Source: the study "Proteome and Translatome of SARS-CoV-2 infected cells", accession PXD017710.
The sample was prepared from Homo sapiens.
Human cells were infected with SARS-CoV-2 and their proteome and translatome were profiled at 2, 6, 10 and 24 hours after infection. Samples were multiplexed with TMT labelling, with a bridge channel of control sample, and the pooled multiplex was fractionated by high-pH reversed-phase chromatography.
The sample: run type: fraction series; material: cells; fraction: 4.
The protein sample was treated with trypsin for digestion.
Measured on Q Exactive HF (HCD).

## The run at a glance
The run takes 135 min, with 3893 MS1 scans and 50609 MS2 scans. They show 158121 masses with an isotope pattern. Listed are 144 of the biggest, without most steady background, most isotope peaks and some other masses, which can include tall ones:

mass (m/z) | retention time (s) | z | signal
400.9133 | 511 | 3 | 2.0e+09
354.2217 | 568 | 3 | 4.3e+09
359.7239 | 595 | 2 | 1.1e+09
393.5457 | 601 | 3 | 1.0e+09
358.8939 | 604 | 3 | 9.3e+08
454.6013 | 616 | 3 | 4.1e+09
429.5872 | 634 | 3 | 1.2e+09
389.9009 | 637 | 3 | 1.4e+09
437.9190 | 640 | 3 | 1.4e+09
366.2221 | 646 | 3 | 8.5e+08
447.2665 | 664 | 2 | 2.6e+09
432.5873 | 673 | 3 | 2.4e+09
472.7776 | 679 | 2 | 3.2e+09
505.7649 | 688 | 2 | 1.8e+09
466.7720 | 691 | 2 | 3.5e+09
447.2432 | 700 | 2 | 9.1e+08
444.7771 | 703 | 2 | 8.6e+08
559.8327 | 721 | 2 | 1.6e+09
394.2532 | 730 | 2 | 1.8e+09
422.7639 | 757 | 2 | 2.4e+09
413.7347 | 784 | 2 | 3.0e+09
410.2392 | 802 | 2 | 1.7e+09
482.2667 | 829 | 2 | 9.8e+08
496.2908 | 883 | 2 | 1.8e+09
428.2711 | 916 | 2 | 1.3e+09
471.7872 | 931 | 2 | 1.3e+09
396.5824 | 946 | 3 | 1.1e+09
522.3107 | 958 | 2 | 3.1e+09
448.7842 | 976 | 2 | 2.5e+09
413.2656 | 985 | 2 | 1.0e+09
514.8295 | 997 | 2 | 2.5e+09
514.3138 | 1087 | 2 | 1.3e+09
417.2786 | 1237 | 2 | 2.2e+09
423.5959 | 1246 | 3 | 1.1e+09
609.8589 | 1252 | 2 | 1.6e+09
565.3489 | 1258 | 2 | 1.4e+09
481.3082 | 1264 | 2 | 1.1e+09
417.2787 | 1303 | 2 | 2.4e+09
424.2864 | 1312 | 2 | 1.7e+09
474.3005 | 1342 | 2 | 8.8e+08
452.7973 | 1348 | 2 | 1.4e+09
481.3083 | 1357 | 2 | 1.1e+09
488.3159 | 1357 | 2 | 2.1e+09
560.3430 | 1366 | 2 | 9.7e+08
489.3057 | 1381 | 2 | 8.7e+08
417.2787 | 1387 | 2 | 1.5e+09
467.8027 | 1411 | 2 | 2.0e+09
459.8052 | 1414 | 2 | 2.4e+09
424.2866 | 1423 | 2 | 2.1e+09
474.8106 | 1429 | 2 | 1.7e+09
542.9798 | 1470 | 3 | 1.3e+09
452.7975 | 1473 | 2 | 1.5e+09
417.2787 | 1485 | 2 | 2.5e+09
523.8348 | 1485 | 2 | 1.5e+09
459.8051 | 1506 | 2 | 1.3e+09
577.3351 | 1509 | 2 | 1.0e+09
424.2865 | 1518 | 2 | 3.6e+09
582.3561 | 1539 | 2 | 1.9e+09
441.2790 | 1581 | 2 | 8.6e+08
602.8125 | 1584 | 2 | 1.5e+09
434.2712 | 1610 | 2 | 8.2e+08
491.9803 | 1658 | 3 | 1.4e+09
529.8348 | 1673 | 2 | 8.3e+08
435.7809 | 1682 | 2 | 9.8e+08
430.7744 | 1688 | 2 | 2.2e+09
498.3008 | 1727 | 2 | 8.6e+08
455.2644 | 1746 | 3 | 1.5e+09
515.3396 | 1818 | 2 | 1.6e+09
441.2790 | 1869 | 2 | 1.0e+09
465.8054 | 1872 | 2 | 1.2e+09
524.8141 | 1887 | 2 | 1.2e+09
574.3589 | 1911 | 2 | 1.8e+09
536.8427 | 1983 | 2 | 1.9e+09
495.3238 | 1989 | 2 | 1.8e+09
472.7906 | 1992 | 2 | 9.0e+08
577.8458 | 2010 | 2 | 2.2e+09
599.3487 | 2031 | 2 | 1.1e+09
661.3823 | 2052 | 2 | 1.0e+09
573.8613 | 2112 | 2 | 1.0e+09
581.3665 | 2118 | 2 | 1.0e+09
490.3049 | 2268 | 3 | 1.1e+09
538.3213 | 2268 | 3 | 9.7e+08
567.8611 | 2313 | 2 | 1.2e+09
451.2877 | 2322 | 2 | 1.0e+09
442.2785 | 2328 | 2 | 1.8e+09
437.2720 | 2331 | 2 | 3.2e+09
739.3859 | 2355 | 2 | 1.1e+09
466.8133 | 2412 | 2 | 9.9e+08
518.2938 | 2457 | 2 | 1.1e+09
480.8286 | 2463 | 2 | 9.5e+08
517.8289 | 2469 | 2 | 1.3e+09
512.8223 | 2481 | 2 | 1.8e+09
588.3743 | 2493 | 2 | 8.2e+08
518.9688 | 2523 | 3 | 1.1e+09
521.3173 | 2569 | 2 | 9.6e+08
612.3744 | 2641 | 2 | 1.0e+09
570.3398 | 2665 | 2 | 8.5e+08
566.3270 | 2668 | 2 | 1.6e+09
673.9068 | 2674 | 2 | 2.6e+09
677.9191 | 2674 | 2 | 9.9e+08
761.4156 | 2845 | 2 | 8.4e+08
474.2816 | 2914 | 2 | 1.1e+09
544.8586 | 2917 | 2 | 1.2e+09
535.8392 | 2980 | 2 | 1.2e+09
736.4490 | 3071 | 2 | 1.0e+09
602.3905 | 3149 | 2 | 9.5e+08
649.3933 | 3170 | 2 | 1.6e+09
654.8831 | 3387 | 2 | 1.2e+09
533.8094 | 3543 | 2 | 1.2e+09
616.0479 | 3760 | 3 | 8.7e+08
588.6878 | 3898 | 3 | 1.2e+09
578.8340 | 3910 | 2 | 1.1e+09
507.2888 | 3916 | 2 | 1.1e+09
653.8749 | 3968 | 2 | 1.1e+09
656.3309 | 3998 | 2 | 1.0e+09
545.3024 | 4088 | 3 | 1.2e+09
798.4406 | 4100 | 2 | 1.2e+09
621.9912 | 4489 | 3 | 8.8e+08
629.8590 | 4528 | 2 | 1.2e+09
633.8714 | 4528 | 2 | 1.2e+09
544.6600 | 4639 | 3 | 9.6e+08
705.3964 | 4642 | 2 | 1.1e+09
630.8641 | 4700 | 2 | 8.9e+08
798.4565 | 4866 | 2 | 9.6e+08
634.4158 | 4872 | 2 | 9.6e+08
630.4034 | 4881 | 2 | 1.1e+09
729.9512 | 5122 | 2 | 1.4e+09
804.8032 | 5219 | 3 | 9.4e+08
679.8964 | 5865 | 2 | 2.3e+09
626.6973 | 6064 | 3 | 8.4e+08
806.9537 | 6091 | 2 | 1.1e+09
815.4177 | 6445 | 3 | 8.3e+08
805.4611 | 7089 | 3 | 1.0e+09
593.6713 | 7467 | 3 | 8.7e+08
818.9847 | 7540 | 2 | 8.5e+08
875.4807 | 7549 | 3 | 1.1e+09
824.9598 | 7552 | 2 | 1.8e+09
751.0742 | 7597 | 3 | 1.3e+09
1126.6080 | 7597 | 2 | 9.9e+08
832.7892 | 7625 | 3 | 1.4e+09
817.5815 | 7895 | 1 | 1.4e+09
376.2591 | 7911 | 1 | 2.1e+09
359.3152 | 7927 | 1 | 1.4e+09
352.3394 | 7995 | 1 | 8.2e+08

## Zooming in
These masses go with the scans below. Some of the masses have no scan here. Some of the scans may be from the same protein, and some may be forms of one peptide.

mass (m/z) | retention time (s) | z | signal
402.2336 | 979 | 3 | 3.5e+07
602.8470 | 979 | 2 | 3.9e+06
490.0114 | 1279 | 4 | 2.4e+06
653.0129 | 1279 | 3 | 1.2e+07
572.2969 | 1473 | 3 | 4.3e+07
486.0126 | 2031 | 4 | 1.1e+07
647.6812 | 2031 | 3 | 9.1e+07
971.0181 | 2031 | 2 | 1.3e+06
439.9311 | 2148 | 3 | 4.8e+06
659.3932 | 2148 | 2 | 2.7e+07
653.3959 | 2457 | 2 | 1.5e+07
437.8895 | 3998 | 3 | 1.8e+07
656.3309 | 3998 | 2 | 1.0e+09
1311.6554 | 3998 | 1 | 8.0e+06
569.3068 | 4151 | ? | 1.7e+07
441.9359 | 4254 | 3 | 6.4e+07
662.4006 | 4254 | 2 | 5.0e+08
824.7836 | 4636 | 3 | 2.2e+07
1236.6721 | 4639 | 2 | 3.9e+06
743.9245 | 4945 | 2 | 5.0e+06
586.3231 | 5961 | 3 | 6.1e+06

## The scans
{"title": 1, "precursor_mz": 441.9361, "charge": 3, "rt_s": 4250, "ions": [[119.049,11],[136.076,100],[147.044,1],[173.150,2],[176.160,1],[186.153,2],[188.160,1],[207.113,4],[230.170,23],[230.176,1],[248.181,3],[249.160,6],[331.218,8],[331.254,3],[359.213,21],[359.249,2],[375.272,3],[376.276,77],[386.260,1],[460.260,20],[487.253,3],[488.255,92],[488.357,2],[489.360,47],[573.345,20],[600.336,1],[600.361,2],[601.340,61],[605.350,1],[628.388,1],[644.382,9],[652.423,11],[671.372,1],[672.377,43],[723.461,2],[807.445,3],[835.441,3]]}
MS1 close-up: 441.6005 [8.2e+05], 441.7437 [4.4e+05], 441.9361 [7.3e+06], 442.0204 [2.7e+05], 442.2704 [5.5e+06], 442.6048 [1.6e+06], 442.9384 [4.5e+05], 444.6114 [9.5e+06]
Possible sequences: {"(tmt)-EELAYLK(tmt)": "99%"}
From: Keratin, type I cytoskeletal 19 (KRT19, P08727) (or a close relative)
Peak labels:
imm(Y): 136.076
tag ion: 230.170
a1: 331.218
b1: 359.213
y1-NH3: 359.249
y1: 376.276
a2: 460.260
b2: 488.255
y2: 489.360
a3: 573.345
b3: 601.340
a4: 644.382
y3: 652.423
b4: 672.377
y4: 723.461
a5: 807.445
b5: 835.441

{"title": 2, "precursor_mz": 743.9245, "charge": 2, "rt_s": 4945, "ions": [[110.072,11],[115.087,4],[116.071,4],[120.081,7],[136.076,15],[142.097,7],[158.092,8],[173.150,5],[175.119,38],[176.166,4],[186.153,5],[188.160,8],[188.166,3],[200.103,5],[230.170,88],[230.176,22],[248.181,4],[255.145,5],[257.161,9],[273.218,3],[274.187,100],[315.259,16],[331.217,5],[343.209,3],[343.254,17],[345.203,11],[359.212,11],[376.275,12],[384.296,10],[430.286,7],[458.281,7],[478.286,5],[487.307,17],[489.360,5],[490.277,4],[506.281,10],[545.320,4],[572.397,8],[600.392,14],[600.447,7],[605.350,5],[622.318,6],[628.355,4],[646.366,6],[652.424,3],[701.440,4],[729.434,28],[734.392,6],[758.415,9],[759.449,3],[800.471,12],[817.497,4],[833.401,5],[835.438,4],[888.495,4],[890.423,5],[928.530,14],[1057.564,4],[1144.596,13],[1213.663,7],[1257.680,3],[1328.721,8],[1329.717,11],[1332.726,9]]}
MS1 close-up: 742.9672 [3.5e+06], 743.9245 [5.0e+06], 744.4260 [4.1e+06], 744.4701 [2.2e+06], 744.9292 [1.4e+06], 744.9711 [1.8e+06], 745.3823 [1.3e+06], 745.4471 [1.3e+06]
Possible sequences: {"(tmt)-ISGIEAQLGDVR": "99%"}
From: Keratin, type I cytoskeletal 19 (KRT19, P08727) (or a close relative)
Peak labels:
y1-NH3: 158.092
y1: 175.119
AQ internal: 200.103
tag ion: 230.170
y2-NH3: 257.161
y2: 274.187
a1: 315.259
b1: 343.254
b2: 430.286
b3: 487.307
a4: 572.397
b4: 600.392
a5: 701.440
b5: 729.434
y7: 758.415
b6: 800.471
b7: 928.530
y10: 1057.564
y11: 1144.596
b10: 1213.663

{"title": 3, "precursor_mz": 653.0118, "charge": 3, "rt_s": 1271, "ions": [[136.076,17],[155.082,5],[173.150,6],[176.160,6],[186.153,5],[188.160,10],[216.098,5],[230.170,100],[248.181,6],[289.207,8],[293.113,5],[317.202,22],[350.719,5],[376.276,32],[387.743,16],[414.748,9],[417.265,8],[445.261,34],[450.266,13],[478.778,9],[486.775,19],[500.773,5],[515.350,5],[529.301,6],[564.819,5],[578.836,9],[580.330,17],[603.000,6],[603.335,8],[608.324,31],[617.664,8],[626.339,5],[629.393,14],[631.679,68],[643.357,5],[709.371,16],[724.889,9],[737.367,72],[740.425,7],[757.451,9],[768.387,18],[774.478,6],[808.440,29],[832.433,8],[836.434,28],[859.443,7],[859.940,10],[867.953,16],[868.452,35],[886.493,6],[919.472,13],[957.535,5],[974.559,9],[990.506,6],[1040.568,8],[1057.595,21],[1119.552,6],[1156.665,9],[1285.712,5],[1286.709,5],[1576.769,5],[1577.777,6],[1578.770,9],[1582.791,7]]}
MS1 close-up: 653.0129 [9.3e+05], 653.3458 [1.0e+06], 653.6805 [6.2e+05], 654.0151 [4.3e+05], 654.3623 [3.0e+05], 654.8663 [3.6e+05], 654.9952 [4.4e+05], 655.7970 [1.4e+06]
Possible sequences: {"(tmt)-SQYEVM(ox)AEQNRK(tmt)": "99%"}
From: Keratin, type I cytoskeletal 19 (KRT19, P08727) (or a close relative)
Peak labels:
imm(Y): 136.076
tag ion: 230.170
a1: 289.207
b1: 317.202
y1: 376.276
y4^2: 387.743
a2: 417.265
b2: 445.261
y6-H2O^2: 478.778
y2-NH3: 515.350
a3: 580.330
b3: 608.324
y3-NH3: 629.393
precursor-CH4SO^3: 631.679
a4: 709.371
b4: 737.367
y4-NH3: 757.451
y4: 774.478
a5: 808.440
b5: 836.434
y5-NH3: 886.493
b6-CH4SO: 919.472
y6-NH3: 957.535
y6: 974.559
b7-CH4SO: 990.506
y7-CH4SO: 1057.595
b8-CH4SO: 1119.552
y8-CH4SO: 1156.665
y9-CH4SO: 1285.712
y9-CH4SO+i: 1286.709

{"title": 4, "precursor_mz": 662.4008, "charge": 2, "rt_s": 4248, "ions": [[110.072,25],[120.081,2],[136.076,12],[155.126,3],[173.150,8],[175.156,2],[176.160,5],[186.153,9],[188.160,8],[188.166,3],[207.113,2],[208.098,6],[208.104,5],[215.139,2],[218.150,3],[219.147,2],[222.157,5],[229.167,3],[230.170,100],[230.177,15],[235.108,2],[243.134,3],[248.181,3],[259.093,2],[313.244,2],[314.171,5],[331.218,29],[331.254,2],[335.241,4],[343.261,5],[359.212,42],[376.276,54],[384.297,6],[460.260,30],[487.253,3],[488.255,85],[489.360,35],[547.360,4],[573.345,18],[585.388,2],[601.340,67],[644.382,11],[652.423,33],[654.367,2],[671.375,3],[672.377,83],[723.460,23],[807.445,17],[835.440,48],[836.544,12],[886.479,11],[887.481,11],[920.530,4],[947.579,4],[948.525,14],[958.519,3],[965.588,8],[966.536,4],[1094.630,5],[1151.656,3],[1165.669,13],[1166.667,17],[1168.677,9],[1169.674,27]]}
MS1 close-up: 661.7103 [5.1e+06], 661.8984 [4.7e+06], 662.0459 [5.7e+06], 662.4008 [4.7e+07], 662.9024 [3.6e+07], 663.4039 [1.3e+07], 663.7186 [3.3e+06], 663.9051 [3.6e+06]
Same neutral mass as scan 1, in a different charge state and at about the same time. The peaks in common include scan 1's b2, b3, b4, b5, y1, y2, y3 and y4.
Possible sequences: {"(tmt)-EELAYLK(tmt)": "99%"}
From: Keratin, type I cytoskeletal 19 (KRT19, P08727) (or a close relative)
Peak labels:
imm(Y): 136.076
AY-CO internal: 207.113
EL-CO internal: 215.139
tag ion: 230.170
AY internal: 235.108
EL internal: 243.134
ELA internal: 314.171
a1: 331.218
b1: 359.212
y1: 376.276
a2: 460.260
b2: 488.255
y2: 489.360
a3: 573.345
b3: 601.340
a4: 644.382
y3: 652.423
b4-H2O: 654.367
b4: 672.377
y4: 723.460
a5: 807.445
b5: 835.440
y5: 836.544
a6: 920.530
y6-H2O: 947.579
b6: 948.525
y6: 965.588

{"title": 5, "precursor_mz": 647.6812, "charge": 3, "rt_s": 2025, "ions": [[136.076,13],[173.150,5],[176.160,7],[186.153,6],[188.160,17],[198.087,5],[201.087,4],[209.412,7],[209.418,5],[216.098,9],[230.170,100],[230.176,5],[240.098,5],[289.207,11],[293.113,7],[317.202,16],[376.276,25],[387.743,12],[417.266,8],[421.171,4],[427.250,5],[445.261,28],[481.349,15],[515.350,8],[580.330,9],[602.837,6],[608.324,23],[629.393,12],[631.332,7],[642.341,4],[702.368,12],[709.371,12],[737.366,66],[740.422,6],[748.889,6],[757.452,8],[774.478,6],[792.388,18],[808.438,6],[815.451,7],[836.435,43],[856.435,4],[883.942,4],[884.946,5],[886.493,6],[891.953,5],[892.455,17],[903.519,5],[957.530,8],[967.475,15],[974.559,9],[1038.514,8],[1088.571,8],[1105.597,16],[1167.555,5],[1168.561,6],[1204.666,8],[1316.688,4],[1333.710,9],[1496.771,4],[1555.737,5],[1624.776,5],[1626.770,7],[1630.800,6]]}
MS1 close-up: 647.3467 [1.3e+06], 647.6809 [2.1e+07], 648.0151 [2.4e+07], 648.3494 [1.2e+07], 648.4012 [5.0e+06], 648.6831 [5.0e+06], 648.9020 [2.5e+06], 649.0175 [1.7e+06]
Compared with scan 3, this peptide measures about 15.99 Da lighter. Shared peaks include that scan's b2, b3, b4, b5, y1, y4, y4^2 and y6.
Possible sequences: {"(tmt)-SQYEVMAEQNRK(tmt)": "99%"}
From: Keratin, type I cytoskeletal 19 (KRT19, P08727) (or a close relative)
Peak labels:
imm(Y): 136.076
AE internal: 201.087
tag ion: 230.170
a1: 289.207
YE internal: 293.113
b1: 317.202
y1: 376.276
y4^2: 387.743
a2: 417.266
QYE internal: 421.171
b2-H2O: 427.250
b2: 445.261
y2-NH3: 515.350
a3: 580.330
y8^2: 602.837
b3: 608.324
y3-NH3: 629.393
a4: 709.371
b4: 737.366
y10^2: 748.889
y4-NH3: 757.452
y4: 774.478
a5: 808.438
b5: 836.435
y5-NH3: 886.493
y5: 903.519
y6-NH3: 957.530
b6: 967.475
y6: 974.559
b7: 1038.514
y7-NH3: 1088.571
y7: 1105.597
b8: 1167.555
b8+i: 1168.561
y8: 1204.666
y9-NH3: 1316.688
y9: 1333.710
y10: 1496.771

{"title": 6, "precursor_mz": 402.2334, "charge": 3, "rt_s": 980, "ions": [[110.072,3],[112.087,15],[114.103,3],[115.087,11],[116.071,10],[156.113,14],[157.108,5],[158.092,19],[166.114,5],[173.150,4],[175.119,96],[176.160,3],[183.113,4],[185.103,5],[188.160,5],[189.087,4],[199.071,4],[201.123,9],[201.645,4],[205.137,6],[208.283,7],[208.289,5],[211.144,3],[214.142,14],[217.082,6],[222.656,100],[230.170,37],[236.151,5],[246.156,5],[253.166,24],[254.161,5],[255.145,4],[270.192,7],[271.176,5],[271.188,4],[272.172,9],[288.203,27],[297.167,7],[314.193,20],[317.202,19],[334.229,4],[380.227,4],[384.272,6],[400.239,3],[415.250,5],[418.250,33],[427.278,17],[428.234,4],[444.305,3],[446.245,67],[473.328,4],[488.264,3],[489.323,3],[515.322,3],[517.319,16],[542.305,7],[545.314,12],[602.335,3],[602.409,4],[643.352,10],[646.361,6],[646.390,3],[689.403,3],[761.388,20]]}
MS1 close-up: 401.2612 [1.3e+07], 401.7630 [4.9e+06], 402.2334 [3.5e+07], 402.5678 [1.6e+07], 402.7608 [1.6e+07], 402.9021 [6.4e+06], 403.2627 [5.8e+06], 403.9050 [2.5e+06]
Possible sequences: {"(tmt)-SEVTDLRR": "99%"}
From: Keratin, type I cytoskeletal 19 (KRT19, P08727) (or a close relative)
Peak labels:
imm(R-NH3): 112.087
y1-H2O: 157.108
y1-NH3: 158.092
y2^2: 166.114
y1: 175.119
VT-H2O internal: 183.113
TD-CO internal: 189.087
TD-H2O internal: 199.071
VT internal: 201.123
y3-NH3^2: 214.142
TD internal: 217.082
y3^2: 222.656
tag ion: 230.170
LR internal: 270.192
y2-NH3: 314.193
b1: 317.202
y6^2: 380.227
a2: 418.250
y3-NH3: 427.278
b2-H2O: 428.234
y3: 444.305
b2: 446.245
a3: 517.319
y4-NH3: 542.305
b3: 545.314
y5-NH3: 643.352
b4: 646.361
b5: 761.388

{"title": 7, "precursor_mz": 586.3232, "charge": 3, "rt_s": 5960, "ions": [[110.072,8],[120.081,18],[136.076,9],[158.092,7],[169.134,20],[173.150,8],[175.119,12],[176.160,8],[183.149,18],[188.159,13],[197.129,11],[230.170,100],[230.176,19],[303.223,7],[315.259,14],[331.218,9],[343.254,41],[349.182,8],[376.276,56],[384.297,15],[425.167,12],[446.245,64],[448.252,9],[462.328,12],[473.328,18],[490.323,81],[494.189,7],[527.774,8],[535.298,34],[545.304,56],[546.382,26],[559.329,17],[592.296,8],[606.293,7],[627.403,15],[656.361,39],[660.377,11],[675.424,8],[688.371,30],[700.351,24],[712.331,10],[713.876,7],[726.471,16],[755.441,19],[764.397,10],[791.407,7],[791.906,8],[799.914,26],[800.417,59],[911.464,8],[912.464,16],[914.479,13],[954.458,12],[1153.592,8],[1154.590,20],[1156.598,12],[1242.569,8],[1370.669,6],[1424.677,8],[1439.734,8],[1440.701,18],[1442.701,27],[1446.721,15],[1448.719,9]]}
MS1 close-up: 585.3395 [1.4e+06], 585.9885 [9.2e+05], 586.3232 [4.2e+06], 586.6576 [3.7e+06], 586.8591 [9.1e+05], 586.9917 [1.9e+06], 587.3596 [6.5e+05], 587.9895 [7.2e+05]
Possible sequences: {"(tmt)-TDLEMQIEGLK(tmt) plus a sodium ion in place of a proton (+21.982 Da), site not determined": "75%"}
From: Keratin, type I cytoskeletal 19 (KRT19, P08727) (or a close relative), if the peptide is right
Peak labels:
tag ion: 230.170
a1: 303.223
b1: 331.218
y1: 376.276
b2: 446.245
y7^2: 535.298
y3: 546.382
b3: 559.329
y9^2: 656.361
a4: 660.377
b4: 688.371
y10^2: 713.876
Apparently also in the isolation window: (tmt)-LFPPDDSPLPVSSR, charge 3, m/z 585.99; its peaks: y1 175.119, y3 349.182, y4 448.252, b2 490.323, y5 545.304, y7 755.441, b6 914.479

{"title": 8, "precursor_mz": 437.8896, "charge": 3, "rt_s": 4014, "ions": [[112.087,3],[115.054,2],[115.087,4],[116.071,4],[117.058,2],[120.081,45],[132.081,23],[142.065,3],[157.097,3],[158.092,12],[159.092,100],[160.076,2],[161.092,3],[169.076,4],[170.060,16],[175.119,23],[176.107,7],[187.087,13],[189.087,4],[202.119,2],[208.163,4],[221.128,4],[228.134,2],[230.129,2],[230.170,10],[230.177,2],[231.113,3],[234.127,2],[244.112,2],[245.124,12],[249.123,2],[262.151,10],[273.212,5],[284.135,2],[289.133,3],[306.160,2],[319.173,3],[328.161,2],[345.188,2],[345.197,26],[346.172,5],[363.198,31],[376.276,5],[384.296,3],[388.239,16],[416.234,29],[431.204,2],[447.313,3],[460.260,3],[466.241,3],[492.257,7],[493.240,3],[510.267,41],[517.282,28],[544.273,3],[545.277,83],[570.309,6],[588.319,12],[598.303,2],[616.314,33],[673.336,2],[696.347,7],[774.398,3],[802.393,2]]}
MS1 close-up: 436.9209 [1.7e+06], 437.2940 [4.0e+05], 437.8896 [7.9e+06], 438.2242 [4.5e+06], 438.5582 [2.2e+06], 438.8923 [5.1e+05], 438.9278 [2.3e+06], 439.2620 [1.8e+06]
Possible sequences: {"(tmt)-DAEAWFTSR": "99%"}
From: Keratin, type I cytoskeletal 19 (KRT19, P08727) (or a close relative)
Peak labels:
imm(R-NH3): 112.087
imm(F): 120.081
y1-NH3: 158.092
imm(W): 159.092
TS-CO internal: 161.092
y1: 175.119
TS internal: 189.087
FT-CO internal: 221.128
tag ion: 230.170
FT-H2O internal: 231.113
y2-NH3: 245.124
FT internal: 249.123
y2: 262.151
y3-H2O: 345.188
b1: 345.197
y3-NH3: 346.172
y3: 363.198
a2: 388.239
b2: 416.234
y4-H2O: 492.257
y4-NH3: 493.240
y4: 510.267
a3: 517.282
b3: 545.277
a4: 588.319
b4-H2O: 598.303
b4: 616.314
y5: 696.347
a5: 774.398
b5: 802.393

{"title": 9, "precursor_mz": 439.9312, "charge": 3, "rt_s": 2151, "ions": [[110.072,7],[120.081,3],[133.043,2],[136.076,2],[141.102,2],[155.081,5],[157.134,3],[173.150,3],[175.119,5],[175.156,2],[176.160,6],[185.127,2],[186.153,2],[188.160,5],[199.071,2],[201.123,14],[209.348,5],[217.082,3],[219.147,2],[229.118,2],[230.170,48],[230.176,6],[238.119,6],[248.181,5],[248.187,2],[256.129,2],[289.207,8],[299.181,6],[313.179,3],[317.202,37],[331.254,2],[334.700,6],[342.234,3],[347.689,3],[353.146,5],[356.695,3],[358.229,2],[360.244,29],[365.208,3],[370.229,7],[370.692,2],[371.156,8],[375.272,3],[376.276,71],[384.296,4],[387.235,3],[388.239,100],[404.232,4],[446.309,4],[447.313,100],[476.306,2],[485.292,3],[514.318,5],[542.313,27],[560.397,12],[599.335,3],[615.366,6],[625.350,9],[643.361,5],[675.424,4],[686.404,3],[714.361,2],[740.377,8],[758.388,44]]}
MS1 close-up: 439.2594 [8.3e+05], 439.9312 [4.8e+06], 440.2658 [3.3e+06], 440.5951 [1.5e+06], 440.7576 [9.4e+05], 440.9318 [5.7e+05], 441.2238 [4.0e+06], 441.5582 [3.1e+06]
Possible sequences: {"(tmt)-SAPGTDLAK(tmt)": "99%"}
From: Keratin, type I cytoskeletal 19 (KRT19, P08727) (or a close relative)
Peak labels:
PG internal: 155.081
LA-CO internal: 157.134
LA internal: 185.127
TD-H2O internal: 199.071
DL-CO internal: 201.123
TD internal: 217.082
DL internal: 229.118
tag ion: 230.170
PGT-H2O internal: 238.119
PGT internal: 256.129
a1: 289.207
b1: 317.202
a2: 360.244
b2-H2O: 370.229
PGTD internal: 371.156
y1: 376.276
b2: 388.239
y2: 447.313
b3: 485.292
a4: 514.318
b4: 542.313
y3: 560.397
a5: 615.366
b5-H2O: 625.350
b5: 643.361
y4: 675.424
b6-H2O: 740.377
b6: 758.388

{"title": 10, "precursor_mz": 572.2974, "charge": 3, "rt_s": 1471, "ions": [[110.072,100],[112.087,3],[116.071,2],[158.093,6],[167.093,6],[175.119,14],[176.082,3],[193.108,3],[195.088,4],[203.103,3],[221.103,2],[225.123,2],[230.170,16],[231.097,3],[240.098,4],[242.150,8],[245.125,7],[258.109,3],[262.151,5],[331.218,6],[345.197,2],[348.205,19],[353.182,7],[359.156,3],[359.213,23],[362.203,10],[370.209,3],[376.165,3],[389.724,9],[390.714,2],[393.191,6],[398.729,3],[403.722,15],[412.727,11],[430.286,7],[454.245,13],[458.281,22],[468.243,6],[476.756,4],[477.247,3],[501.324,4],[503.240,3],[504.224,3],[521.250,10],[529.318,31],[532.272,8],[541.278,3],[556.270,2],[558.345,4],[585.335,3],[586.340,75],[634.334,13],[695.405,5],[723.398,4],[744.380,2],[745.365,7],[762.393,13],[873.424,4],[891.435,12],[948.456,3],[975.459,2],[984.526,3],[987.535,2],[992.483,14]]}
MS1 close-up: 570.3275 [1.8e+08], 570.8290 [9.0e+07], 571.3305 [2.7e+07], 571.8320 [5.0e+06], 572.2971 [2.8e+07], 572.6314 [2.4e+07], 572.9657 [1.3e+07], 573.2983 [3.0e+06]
Possible sequences: {"(tmt)-EVAGHTEQLQMSR": "99%"}
From: Keratin, type I cytoskeletal 19 (KRT19, P08727) (or a close relative)
Peak labels:
imm(H): 110.072
imm(R-NH3): 112.087
y1-NH3: 158.093
GH-CO internal: 167.093
y1: 175.119
GH internal: 195.088
TE-CO internal: 203.103
tag ion: 230.170
TE internal: 231.097
EQ-H2O internal: 240.098
QL internal: 242.150
y2-NH3: 245.125
EQ internal: 258.109
y2: 262.151
a1: 331.218
TEQ internal: 359.156
b1: 359.213
b5^2: 362.203
QLQ internal: 370.209
y3-NH3: 376.165
y3: 393.191
b6-H2O^2: 403.722
b6^2: 412.727
a2: 430.286
b2: 458.281
b7-H2O^2: 468.243
b7^2: 477.247
a3: 501.324
y4-H2O: 503.240
y4-NH3: 504.224
y4: 521.250
b3: 529.318
b8-H2O^2: 532.272
b8^2: 541.278
y9-H2O^2: 556.270
a4: 558.345
b4: 586.340
y5: 634.334
a5: 695.405
b5: 723.398
y6-H2O: 744.380
y6-NH3: 745.365
y6: 762.393
y7-H2O: 873.424
y7: 891.435
y8-NH3: 975.459
y8: 992.483

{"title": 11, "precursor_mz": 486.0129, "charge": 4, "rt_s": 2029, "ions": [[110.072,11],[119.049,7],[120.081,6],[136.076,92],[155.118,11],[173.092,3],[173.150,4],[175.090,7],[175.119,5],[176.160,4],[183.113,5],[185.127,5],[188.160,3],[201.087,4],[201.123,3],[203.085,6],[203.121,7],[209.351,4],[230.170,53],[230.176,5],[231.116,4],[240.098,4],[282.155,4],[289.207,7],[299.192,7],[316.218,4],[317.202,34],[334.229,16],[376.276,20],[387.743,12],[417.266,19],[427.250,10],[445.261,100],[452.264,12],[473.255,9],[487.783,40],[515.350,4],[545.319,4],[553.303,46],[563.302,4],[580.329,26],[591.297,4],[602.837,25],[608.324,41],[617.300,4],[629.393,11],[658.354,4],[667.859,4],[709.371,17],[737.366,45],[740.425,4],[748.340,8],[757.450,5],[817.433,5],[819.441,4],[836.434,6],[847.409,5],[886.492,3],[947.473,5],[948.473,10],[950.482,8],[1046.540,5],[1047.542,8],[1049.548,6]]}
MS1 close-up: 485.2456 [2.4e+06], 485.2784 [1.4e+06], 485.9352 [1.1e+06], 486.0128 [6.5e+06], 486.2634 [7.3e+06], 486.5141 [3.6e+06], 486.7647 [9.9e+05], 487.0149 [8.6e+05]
The same neutral mass as scan 5, in a different charge state and at about the same time. Recurring here: scan 5's b1, b2, b3, b4, b5, y1, y4^2 and y8^2.
Possible sequences: {"(tmt)-SQYEVMAEQNRK(tmt)": "99%"}
From: Keratin, type I cytoskeletal 19 (KRT19, P08727) (or a close relative)
Peak labels:
imm(Y): 136.076
AE-CO internal: 173.092
MA-CO internal: 175.090
AE internal: 201.087
MA internal: 203.085
VM-CO internal: 203.121
tag ion: 230.170
VM internal: 231.116
a1: 289.207
b1: 317.202
y1: 376.276
y4^2: 387.743
a2: 417.266
b2-H2O: 427.250
b2: 445.261
y5^2: 452.264
y6^2: 487.783
y2-NH3: 515.350
y7^2: 553.303
a3: 580.329
b3-NH3: 591.297
y8^2: 602.837
b3: 608.324
y3-NH3: 629.393
y9-H2O^2: 658.354
a4: 709.371
b4: 737.366
y4-NH3: 757.450
b5: 836.434
y5-NH3: 886.492

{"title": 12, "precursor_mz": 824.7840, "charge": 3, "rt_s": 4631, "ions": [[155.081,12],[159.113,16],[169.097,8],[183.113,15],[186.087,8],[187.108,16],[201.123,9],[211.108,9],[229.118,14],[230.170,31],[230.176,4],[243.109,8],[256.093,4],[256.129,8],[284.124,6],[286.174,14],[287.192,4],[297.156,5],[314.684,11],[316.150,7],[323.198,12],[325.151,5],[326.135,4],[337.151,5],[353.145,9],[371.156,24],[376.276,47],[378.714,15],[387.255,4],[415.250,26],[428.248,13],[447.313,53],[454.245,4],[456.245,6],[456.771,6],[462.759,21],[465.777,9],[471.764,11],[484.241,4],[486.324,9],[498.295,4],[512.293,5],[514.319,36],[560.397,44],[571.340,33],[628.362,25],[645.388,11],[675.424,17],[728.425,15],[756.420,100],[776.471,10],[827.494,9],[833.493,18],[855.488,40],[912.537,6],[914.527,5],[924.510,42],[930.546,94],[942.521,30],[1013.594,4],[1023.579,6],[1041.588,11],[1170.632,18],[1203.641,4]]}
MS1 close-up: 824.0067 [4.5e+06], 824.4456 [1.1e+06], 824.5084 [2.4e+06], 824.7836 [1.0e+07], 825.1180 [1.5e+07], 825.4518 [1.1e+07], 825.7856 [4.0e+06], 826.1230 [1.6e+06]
Relative to scan 9, this peptide measures about 1154.56 Da heavier. Recurring here: that scan's y1, y2, y3 and y4.
Possible sequences: {"(tmt)-GQVGGQVSVEVDSAPGTDLAK(tmt)": "99%"}
From: Keratin, type I cytoskeletal 19 (KRT19, P08727) (or a close relative)
Peak labels:
PG internal: 155.081
VS-CO internal: 159.113
AP internal: 169.097
GQ internal: 186.087
VS internal: 187.108
VE-CO internal: 201.123
VE-H2O internal: 211.108
VE internal: 229.118
tag ion: 230.170
GGQ internal: 243.109
SAP internal: 256.129
VSV internal: 286.174
b1: 287.192
SVE internal: 316.150
DSAP internal: 371.156
y1: 376.276
a2: 387.255
b2: 415.250
y2: 447.313
y7-H2O^2: 456.771
y7^2: 465.777
PGTDL internal: 484.241
a3: 486.324
b3: 514.319
y3: 560.397
b4: 571.340
b5: 628.362
y4: 675.424
a6: 728.425
b6: 756.420
y5: 776.471
a7: 827.494
y6: 833.493
b7: 855.488
y7-H2O: 912.537
a8: 914.527
b8-H2O: 924.510
y7: 930.546
b8: 942.521
a9: 1013.594
b9-H2O: 1023.579
b9: 1041.588
b10: 1170.632
y10: 1203.641

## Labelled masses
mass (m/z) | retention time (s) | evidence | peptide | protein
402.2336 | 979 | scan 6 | (tmt)-SEVTDLRR | KRT19 (or a close relative)
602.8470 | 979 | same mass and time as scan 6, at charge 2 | (tmt)-SEVTDLRR | KRT19 (or a close relative)
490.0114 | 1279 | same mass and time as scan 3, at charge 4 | (tmt)-SQYEVM(ox)AEQNRK(tmt) | KRT19 (or a close relative)
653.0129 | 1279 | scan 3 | (tmt)-SQYEVM(ox)AEQNRK(tmt) | KRT19 (or a close relative)
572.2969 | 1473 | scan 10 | (tmt)-EVAGHTEQLQMSR | KRT19 (or a close relative)
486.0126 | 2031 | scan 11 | (tmt)-SQYEVMAEQNRK(tmt) | KRT19 (or a close relative)
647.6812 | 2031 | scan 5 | (tmt)-SQYEVMAEQNRK(tmt) | KRT19 (or a close relative)
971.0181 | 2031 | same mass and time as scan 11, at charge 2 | (tmt)-SQYEVMAEQNRK(tmt) | KRT19 (or a close relative)
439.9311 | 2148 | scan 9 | (tmt)-SAPGTDLAK(tmt) | KRT19 (or a close relative)
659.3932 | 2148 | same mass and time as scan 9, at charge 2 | (tmt)-SAPGTDLAK(tmt) | KRT19 (or a close relative)
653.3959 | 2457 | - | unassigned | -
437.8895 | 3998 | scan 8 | (tmt)-DAEAWFTSR | KRT19 (or a close relative)
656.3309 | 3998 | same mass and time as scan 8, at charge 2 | (tmt)-DAEAWFTSR | KRT19 (or a close relative)
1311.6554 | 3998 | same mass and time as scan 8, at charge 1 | (tmt)-DAEAWFTSR | KRT19 (or a close relative)
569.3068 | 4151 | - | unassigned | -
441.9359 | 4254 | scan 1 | (tmt)-EELAYLK(tmt) | KRT19 (or a close relative)
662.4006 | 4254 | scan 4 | (tmt)-EELAYLK(tmt) | KRT19 (or a close relative)
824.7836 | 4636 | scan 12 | (tmt)-GQVGGQVSVEVDSAPGTDLAK(tmt) | KRT19 (or a close relative)
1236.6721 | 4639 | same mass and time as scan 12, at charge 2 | (tmt)-GQVGGQVSVEVDSAPGTDLAK(tmt) | KRT19 (or a close relative)
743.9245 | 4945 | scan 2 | (tmt)-ISGIEAQLGDVR | KRT19 (or a close relative)
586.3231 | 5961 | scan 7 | (tmt)-TDLEMQIEGLK(tmt) and a sodium ion in place of a proton (+21.982 Da), position not fixed by the fragments (uncertain) | KRT19 (or a close relative), if the peptide is right

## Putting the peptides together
- Scans 1, 2, 3, 4, 5, 6, 8, 9, 10, 11 and 12: 8 peptides of Keratin, type I cytoskeletal 19 (KRT19, P08727). These scans cover residues 209-215, 227-247, 254-274, 281-301 and 342-353 of its 400 residues. 2 of the peptides could also come from a close relative. Scan 7 may belong here too.